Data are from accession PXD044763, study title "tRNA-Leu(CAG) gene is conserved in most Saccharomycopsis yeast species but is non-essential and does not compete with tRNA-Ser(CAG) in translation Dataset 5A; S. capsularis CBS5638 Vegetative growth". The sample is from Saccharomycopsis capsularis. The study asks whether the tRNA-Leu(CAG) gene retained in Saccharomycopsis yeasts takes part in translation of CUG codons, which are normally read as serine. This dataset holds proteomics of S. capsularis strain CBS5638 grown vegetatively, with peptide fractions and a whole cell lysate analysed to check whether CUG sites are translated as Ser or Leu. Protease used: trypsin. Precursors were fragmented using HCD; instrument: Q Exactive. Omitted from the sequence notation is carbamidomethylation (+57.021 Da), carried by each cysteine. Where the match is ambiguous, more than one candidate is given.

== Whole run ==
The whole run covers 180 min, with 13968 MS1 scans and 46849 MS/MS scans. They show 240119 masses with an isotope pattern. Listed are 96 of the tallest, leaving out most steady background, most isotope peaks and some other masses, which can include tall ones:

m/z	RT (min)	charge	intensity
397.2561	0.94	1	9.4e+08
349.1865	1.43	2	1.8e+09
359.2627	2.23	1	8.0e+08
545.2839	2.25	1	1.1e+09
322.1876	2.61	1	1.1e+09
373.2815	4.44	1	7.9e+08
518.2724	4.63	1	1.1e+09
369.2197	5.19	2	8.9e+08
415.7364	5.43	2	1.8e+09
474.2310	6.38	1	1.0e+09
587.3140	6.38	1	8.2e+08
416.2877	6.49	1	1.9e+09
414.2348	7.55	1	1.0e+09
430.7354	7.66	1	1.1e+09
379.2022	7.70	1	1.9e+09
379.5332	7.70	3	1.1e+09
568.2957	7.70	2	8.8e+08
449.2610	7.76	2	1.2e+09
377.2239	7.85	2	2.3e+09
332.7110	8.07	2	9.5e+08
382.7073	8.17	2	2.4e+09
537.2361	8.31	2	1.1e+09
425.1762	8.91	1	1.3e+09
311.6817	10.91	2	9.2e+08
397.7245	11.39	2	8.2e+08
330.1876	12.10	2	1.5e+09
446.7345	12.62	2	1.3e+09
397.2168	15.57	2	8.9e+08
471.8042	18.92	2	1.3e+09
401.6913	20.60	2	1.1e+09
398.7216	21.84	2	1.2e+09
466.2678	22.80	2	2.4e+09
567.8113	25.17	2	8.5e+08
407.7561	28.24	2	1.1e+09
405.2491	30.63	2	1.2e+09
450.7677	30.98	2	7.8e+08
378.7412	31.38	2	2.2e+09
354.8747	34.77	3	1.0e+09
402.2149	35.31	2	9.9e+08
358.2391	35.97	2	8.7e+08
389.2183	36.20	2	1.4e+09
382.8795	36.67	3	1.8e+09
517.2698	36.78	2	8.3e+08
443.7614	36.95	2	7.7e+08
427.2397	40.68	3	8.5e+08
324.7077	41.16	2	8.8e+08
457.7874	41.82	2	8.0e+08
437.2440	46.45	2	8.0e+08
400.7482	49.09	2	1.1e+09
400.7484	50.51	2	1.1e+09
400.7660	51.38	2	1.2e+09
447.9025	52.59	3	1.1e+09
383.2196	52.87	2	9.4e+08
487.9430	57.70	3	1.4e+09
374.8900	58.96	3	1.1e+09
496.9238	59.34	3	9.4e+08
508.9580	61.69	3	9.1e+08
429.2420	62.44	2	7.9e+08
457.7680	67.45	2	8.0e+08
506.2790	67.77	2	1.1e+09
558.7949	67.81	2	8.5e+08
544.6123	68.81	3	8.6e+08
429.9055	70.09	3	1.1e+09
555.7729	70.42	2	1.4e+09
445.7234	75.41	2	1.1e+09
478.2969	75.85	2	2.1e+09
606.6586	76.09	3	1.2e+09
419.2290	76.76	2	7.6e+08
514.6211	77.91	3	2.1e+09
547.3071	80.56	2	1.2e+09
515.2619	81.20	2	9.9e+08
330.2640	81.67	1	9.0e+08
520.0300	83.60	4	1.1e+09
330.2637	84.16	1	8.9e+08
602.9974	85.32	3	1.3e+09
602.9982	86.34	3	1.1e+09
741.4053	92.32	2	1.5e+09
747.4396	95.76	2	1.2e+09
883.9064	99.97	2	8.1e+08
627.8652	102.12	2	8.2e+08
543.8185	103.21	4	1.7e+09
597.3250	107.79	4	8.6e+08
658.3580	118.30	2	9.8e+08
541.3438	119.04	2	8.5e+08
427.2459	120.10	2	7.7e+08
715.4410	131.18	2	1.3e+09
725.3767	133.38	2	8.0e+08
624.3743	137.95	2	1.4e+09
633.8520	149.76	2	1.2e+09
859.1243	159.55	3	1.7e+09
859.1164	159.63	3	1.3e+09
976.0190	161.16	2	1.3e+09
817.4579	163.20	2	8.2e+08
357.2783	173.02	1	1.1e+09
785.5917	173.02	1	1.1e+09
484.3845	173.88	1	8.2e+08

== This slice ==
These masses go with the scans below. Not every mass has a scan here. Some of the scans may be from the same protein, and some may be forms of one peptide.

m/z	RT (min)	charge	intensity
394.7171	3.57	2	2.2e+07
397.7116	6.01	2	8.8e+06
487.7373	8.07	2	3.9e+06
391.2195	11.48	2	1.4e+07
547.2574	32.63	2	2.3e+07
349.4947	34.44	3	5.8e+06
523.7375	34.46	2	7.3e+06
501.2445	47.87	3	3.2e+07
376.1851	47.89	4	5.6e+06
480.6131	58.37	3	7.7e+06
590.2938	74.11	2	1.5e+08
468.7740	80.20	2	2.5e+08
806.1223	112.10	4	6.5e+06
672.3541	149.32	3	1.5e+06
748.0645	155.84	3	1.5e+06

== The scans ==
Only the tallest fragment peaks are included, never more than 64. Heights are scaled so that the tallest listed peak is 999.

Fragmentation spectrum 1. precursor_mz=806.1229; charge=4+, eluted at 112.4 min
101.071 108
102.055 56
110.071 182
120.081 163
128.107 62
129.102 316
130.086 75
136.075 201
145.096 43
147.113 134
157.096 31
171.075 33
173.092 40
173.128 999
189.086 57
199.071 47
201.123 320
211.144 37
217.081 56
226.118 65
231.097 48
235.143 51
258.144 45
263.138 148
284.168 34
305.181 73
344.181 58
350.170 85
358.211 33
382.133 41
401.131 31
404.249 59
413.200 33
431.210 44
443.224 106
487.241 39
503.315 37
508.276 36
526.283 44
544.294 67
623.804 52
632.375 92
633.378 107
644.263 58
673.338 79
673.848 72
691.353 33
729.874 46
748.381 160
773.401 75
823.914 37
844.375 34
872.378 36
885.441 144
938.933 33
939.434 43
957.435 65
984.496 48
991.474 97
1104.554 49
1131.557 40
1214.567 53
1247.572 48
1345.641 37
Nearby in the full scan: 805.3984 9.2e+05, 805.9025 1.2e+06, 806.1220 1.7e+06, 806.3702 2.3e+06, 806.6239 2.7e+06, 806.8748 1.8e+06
Suggested sequence: TVYVEHDIDGSEDDTSIVDFVHGTGEVGTK (high)
Source protein: Translation elongation factor EF-3 (DASC09_002270, A0AAV5QDZ7, Saccharomycopsis crataegensis)
Peaks accounted for:
102.055,immonium E
110.071,immonium H
120.081,immonium F
129.102,y1-H2O
130.086,y1-NH3
136.075,immonium Y
147.113,y1
157.096,int VG
171.075,int TS-H2O
173.128,a2
189.086,int TS
199.071,int SE-H2O
201.123,b2
217.081,int SE
235.143,int VY-CO
258.144,y5-H2O++
263.138,int VY
305.181,y3
382.133,int EHD
404.249,y4
443.224,y9++
623.804,y12++
673.338,y13++
691.353,y7
729.874,y14++
748.381,y8
773.401,y15++
823.914,y16++
844.375,b7
885.441,y9
938.933,y18++
939.434,y18++ M+1
984.496,y10
1131.557,y11

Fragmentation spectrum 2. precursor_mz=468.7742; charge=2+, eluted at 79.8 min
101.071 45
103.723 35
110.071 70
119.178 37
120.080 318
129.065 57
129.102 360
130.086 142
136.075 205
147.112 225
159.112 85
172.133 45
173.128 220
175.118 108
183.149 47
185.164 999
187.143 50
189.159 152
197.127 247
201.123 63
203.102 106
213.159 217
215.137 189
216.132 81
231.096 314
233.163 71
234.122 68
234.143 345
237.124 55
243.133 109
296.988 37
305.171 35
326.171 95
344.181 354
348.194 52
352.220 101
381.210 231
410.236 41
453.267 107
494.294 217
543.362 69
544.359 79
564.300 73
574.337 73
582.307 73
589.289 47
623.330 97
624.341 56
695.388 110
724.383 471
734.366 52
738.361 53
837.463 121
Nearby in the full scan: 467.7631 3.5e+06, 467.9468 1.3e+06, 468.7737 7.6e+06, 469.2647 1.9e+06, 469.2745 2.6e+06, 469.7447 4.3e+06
Suggested sequence: VLTELFSK (high)
Source protein: Translation elongation factor EF-3 (DASC09_002270, A0AAV5QDZ7, Saccharomycopsis crataegensis)
Peaks accounted for:
120.080,immonium F
129.102,y1-H2O
130.086,y1-NH3
147.112,y1
185.164,a2
187.143,int LT-CO
197.127,int LT-H2O
203.102,int TE-CO
213.159,b2
215.137,int LT
216.132,y2-H2O
231.096,int TE
234.143,y2
243.133,int EL
326.171,int LTE-H2O
344.181,int LTE
381.210,y3
410.236,y7-H2O++
494.294,y4
623.330,y5
724.383,y6
837.463,y7

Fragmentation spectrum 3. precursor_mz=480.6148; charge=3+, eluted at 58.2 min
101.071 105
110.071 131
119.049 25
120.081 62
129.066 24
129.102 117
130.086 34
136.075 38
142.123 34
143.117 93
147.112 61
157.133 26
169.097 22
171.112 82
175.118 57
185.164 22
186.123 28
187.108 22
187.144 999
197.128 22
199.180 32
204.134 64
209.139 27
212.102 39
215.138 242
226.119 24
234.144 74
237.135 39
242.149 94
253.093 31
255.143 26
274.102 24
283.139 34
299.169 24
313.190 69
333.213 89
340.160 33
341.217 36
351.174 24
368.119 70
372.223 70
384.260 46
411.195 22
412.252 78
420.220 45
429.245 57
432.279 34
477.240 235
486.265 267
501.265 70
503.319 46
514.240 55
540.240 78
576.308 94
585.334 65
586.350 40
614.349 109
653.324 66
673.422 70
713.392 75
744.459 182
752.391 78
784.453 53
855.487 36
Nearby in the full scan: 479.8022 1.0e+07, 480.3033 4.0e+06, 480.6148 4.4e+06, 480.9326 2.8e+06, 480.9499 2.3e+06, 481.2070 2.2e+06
Suggested sequence: KSDAVLLGAVGGPAGK (high)
Source protein: 3-isopropylmalate dehydrogenase (DASC09_000230, A0AAV5QES7, Saccharomycopsis crataegensis)
Peaks accounted for:
129.102,y1-H2O
130.086,y1-NH3
147.112,y1
186.123,y2-H2O
187.108,y2-NH3
204.134,y2
372.223,y4
429.245,y5
486.265,y6
501.265,b5
585.334,y7
586.350,a6
614.349,b6
713.392,y9
784.453,b8
855.487,b9

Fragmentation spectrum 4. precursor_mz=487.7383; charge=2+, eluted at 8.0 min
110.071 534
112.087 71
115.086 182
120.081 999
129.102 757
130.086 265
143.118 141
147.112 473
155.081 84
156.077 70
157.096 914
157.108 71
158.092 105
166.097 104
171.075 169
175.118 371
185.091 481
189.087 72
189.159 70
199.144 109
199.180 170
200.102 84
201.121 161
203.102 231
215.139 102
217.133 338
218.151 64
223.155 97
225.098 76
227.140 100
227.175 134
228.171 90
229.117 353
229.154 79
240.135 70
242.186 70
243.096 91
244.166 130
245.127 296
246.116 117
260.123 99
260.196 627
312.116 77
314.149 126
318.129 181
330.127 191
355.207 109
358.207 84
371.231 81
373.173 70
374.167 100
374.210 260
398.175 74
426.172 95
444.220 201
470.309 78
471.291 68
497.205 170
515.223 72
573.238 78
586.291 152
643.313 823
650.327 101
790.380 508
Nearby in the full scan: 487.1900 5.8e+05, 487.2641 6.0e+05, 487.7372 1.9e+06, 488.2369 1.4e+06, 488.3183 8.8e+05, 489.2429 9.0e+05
Suggested sequence: SPFGGSSHAK (high)
Source protein: Ribosomal 40S subunit protein S23A (DASC09_032560, A0AAV5QMS8, Saccharomycopsis crataegensis)
Peaks accounted for:
110.071,immonium H
120.081,immonium F
129.102,y1-H2O
130.086,y1-NH3
147.112,y1
157.096,a2
185.091,b2
201.121,y2-NH3
217.133,int PF-CO
218.151,y2
225.098,int SH
245.127,int PF
314.149,b3-H2O
355.207,y3
444.220,y9++
515.223,b6-H2O
586.291,y6
643.313,y7
790.380,y8

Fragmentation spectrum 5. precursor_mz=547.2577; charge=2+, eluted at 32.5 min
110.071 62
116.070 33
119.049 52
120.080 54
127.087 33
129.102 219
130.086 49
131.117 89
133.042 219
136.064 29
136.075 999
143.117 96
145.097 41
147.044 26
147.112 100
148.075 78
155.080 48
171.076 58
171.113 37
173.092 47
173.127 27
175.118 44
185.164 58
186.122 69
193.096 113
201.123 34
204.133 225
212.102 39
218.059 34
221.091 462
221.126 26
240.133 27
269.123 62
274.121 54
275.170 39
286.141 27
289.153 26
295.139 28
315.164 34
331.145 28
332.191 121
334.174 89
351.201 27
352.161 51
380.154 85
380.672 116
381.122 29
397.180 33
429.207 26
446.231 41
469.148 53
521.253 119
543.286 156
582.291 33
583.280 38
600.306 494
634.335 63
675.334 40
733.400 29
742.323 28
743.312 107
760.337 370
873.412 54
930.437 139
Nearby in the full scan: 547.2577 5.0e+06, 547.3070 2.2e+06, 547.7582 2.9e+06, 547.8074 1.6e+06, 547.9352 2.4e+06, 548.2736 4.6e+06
Suggested sequence: YGLCGPNGAGK (high)
Source protein: Translation elongation factor EF-3 (DASC09_002270, A0AAV5QDZ7, Saccharomycopsis crataegensis)
Peaks accounted for:
127.087,int GP-CO
129.102,y1-H2O
130.086,y1-NH3
133.042,immonium C(cam)
136.075,immonium Y
143.117,int GL-CO
147.112,y1
155.080,int GP
171.113,int GL
186.122,y2-H2O
193.096,a2
204.133,y2
212.102,int PN
218.059,int CG
221.091,b2
269.123,int GPN
274.121,int LC
275.170,y3
315.164,y4-NH3
332.191,y4
334.174,b3
380.672,y8++
397.180,int PNGAG
429.207,y5-NH3
446.231,y5
543.286,y6
583.280,y7-NH3
600.306,y7
743.312,y8-NH3
760.337,y8
873.412,y9
930.437,y10

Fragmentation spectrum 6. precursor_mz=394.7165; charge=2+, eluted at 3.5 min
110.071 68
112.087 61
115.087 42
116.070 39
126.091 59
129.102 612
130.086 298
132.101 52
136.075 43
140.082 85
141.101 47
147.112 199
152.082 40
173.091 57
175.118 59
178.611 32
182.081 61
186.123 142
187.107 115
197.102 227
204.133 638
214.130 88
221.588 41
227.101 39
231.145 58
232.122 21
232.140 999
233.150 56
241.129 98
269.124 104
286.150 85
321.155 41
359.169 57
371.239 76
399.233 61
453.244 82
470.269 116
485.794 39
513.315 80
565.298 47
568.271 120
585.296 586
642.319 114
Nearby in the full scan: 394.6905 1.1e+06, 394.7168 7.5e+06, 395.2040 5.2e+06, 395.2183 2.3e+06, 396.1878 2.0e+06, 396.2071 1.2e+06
Suggested sequence: REIADGK (medium)
Source protein: Translation elongation factor EF1B gamma (DASC09_025010, A0AAV5QKR2, Saccharomycopsis crataegensis), if the peptide is right
Peaks accounted for:
112.087,immonium R-NH3
129.102,y1-H2O
130.086,y1-NH3
147.112,y1
186.123,y2-H2O
187.107,y2-NH3
204.133,y2
269.124,b2-NH3
286.150,b2
371.239,a3
399.233,b3
453.244,b4-NH3
470.269,b4
568.271,b5-NH3
585.296,b5
642.319,b6

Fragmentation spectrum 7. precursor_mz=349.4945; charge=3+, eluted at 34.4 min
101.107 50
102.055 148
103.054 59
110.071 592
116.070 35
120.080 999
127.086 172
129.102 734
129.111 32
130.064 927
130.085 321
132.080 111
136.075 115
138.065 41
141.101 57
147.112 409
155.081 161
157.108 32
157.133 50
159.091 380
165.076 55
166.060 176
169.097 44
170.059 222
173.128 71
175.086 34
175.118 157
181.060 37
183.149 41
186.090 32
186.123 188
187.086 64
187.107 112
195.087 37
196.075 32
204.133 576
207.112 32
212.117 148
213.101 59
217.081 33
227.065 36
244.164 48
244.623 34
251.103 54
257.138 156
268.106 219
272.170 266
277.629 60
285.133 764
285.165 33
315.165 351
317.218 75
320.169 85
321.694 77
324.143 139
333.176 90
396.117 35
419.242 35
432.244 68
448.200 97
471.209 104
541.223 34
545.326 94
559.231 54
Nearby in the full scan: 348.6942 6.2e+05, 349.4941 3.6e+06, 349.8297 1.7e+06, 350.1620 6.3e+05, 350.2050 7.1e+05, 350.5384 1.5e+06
Suggested sequence: FHWQDEGK (high)
Source protein: Eukaryotic translation initiation factor 3 subunit B (PRT1, A0AAV5QE10, Saccharomycopsis crataegensis)
Peaks accounted for:
101.107,immonium K
102.055,immonium E
110.071,immonium H
120.080,immonium F
129.102,y1-H2O
130.085,y1-NH3
147.112,y1
159.091,immonium W
186.123,y2-H2O
187.107,y2-NH3
204.133,y2
257.138,a2
285.133,b2
315.165,y3-H2O
324.143,int HW
333.176,y3
448.200,y4
471.209,b3
559.231,y5-NH3

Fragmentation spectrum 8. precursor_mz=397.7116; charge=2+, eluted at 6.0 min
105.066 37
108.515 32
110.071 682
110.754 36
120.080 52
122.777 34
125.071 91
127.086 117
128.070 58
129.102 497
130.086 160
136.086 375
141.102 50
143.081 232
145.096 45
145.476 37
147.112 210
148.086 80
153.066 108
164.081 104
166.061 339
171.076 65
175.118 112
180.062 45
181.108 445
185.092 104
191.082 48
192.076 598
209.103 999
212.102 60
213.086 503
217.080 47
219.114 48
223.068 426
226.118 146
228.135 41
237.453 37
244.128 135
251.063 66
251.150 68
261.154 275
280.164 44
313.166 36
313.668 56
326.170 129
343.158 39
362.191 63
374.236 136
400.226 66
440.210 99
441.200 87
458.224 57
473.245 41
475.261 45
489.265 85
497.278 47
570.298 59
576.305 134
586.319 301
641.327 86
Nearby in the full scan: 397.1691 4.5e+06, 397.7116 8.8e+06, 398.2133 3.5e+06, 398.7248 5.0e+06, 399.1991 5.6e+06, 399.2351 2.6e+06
Suggested sequence: AHPDINK (fairly high)
Source protein: Chaperone ATPase (DASC09_034510, A0AAV5QNC4, Saccharomycopsis crataegensis)
Peaks accounted for:
110.071,immonium H
129.102,y1-H2O
130.086,y1-NH3
147.112,y1
181.108,a2
209.103,b2
244.128,y2-NH3
261.154,y2
326.170,int PDI
343.158,int DIN
362.191,y6++
374.236,y3
440.210,int PDIN
489.265,y4
586.319,y5

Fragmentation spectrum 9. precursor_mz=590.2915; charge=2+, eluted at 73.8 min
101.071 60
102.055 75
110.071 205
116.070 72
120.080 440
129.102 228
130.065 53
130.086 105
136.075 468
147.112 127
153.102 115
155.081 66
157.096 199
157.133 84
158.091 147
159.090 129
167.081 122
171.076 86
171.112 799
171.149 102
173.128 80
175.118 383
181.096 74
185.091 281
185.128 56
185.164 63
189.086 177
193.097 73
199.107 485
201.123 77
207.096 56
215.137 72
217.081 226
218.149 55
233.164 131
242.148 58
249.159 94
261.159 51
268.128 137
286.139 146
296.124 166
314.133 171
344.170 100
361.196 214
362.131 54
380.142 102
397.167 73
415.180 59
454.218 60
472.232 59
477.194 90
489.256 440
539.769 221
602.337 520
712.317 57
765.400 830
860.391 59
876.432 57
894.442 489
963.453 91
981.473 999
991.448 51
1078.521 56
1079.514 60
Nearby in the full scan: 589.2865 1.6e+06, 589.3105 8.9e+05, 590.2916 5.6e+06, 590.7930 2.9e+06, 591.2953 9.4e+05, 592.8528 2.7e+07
Suggested sequence: TPSEYIQWR (high)
Source protein: Translation elongation factor EF-3 (DASC09_002270, A0AAV5QDZ7, Saccharomycopsis crataegensis)
Peaks accounted for:
101.071,immonium Q
102.055,immonium E
136.075,immonium Y
157.096,int PS-CO
158.091,y1-NH3
159.090,immonium W
167.081,int PS-H2O
171.112,a2
175.118,y1
181.096,b2-H2O
185.091,int PS
189.086,int SE-CO
199.107,b2
217.081,int SE
242.148,int IQ
268.128,b3-H2O
286.139,b3
296.124,int PSE-H2O
314.133,int PSE
344.170,y2-NH3
361.196,y2
362.131,int SEY-H2O
380.142,int SEY
397.167,b4-H2O
415.180,b4
472.232,y3-NH3
477.194,int PSEY
489.256,y3
539.769,y8++
602.337,y4
765.400,y5
876.432,y6-H2O
894.442,y6
981.473,y7
1078.521,y8

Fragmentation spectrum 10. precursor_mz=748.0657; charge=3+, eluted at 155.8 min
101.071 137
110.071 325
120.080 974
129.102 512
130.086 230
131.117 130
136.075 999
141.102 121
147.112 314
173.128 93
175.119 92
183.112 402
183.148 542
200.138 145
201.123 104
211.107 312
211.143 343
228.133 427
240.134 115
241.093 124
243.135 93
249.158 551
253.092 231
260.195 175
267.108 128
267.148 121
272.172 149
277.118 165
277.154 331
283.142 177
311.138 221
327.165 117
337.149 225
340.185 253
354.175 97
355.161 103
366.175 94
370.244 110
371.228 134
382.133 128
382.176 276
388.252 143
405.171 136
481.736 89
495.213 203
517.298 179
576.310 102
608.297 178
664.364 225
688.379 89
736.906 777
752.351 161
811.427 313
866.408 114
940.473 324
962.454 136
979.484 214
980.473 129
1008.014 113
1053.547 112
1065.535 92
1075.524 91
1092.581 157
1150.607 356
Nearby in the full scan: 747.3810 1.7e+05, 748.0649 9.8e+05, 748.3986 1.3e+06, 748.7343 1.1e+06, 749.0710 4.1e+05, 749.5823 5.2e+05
Suggested sequence: LNGSIIEHDIPLEFFEQLK (high)
Source protein: Translation elongation factor EF-3 (DASC09_002270, A0AAV5QDZ7, Saccharomycopsis crataegensis)
Peaks accounted for:
101.071,immonium Q
110.071,immonium H
120.080,immonium F
129.102,y1-H2O
130.086,y1-NH3
147.112,y1
200.138,a2
211.107,b2-NH3
228.133,b2
260.195,y2
267.148,b3-H2O
340.185,int PLE
354.175,b4-H2O
355.161,b4-NH3
366.175,int HDI
370.244,y3-H2O
371.228,y3-NH3
382.133,int EHD
388.252,y3
481.736,b9-NH3++
517.298,y4
664.364,y5
811.427,y6
940.473,y7
962.454,b9-NH3
979.484,b9
1008.014,y17++
1053.547,y8
1075.524,b10-NH3
1092.581,b10
1150.607,y9

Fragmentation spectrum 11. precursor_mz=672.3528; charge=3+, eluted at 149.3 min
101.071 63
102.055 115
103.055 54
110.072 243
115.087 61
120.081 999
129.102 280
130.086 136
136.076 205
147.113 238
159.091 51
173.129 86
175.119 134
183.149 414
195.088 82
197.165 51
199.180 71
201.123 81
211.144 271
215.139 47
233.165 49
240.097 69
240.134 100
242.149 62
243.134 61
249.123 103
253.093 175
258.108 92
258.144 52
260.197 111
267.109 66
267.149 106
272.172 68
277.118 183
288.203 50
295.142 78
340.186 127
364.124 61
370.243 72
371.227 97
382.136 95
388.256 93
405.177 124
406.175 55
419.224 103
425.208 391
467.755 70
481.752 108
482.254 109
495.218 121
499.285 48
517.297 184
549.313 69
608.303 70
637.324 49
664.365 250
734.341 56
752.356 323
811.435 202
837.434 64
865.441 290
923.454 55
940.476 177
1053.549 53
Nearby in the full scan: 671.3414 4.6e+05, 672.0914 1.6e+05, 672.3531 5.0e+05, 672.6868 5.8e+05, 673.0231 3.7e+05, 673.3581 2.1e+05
Relative to scan 10, the neutral mass is about 227.14 Da lighter. The peaks in common include scan 10's y1, y2, y3, y4, y5, y6 and y7. Moved by the same mass: that scan's b9 to 752.356 (b7 here), b10 to 865.441 (b8 here).
Suggested sequence: GSIIEHDIPLEFFEQLK (high)
Source protein: Translation elongation factor EF-3 (DASC09_002270, A0AAV5QDZ7, Saccharomycopsis crataegensis)
Peaks accounted for:
101.071,immonium Q
102.055,immonium E
110.072,immonium H
120.081,immonium F
129.102,y1-H2O
130.086,y1-NH3
147.113,y1
173.129,int SI-CO
183.149,int IP-CO
201.123,int SI
211.144,int IP
215.139,int IE-CO
240.097,int EQ-H2O
240.134,b3-H2O
242.149,int QL
243.134,int IE
249.123,int EF-CO
253.093,int HD
258.108,int EQ
258.144,b3
260.197,y2
267.109,int EH
267.149,int FF-CO
277.118,int EF
295.142,int FF
340.186,int PLE
364.124,int EHD-H2O
370.243,y3-H2O
371.227,b4
382.136,int EHD
388.256,y3
405.177,int FEQ
481.752,b9++
482.254,b9++ M+1
495.218,int IEHD
499.285,y4-H2O
517.297,y4
637.324,b6
664.365,y5
734.341,b7-H2O
752.356,b7
811.435,y6
865.441,b8
923.454,y7-NH3
940.476,y7

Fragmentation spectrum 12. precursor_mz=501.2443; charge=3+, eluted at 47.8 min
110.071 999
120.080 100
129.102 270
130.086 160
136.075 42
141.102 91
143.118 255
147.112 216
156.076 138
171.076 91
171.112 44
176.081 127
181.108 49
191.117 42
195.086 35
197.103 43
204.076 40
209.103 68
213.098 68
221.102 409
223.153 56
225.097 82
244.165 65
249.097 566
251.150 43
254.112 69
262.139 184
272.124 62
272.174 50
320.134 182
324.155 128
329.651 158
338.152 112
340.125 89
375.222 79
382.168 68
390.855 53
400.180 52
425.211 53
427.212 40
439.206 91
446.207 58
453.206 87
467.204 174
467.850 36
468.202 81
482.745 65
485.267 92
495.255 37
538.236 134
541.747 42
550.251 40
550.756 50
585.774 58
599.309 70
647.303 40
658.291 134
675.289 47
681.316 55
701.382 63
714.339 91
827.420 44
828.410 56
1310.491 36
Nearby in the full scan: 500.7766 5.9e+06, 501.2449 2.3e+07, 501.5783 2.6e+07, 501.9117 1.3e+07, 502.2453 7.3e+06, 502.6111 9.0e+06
Suggested sequence: [Gln->pyro-Glu]-QHAFAHIDSHLDK (high)
Source protein: Translation elongation factor EF-3 (DASC09_002270, A0AAV5QDZ7, Saccharomycopsis crataegensis)
Peaks accounted for:
110.071,immonium H
120.080,immonium F
129.102,y1-H2O
130.086,y1-NH3
147.112,y1
181.108,int HA-CO
209.103,int HA
221.102,a2
223.153,int HI-CO
225.097,b4-H2O++
249.097,b2
251.150,int HI
262.139,y2
320.134,b3
338.152,b6++
340.125,int DSH
375.222,y3
439.206,a4
453.206,int HIDS
467.204,b4
482.745,y8++
495.255,y4-NH3
538.236,b5
599.309,y5
647.303,a6
675.289,b6
714.339,y6
827.420,y7

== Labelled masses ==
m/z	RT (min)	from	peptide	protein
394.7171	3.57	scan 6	REIADGK (uncertain)	Translation elongation factor EF1B gamma (A0AAV5QKR2), if the peptide is right
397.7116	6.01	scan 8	AHPDINK	Chaperone ATPase (A0AAV5QNC4)
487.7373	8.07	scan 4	SPFGGSSHAK	Ribosomal 40S subunit protein S23A (A0AAV5QMS8)
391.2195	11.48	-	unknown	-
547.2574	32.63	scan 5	YGLCGPNGAGK	Translation elongation factor EF-3 (A0AAV5QDZ7)
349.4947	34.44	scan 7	FHWQDEGK	PRT1
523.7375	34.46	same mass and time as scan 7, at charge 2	FHWQDEGK	PRT1
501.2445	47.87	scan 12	[Gln->pyro-Glu]-QHAFAHIDSHLDK	Translation elongation factor EF-3 (A0AAV5QDZ7)
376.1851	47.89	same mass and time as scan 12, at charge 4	[Gln->pyro-Glu]-QHAFAHIDSHLDK	Translation elongation factor EF-3 (A0AAV5QDZ7)
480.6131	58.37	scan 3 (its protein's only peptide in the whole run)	KSDAVLLGAVGGPAGK	3-isopropylmalate dehydrogenase (A0AAV5QES7) (rests on one peptide)
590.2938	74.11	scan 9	TPSEYIQWR	Translation elongation factor EF-3 (A0AAV5QDZ7)
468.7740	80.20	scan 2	VLTELFSK	Translation elongation factor EF-3 (A0AAV5QDZ7)
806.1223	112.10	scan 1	TVYVEHDIDGSEDDTSIVDFVHGTGEVGTK	Translation elongation factor EF-3 (A0AAV5QDZ7)
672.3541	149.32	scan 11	GSIIEHDIPLEFFEQLK	Translation elongation factor EF-3 (A0AAV5QDZ7)
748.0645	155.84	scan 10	LNGSIIEHDIPLEFFEQLK	Translation elongation factor EF-3 (A0AAV5QDZ7)

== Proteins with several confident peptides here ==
- Scans 1, 2, 5, 9, 10, 11 and 12: 7 peptides of Translation elongation factor EF-3 (DASC09_002270, A0AAV5QDZ7, Saccharomycopsis crataegensis). These scans cover residues 9-16, 36-54, 460-470, 493-522 and 740-761 of its 1046 residues.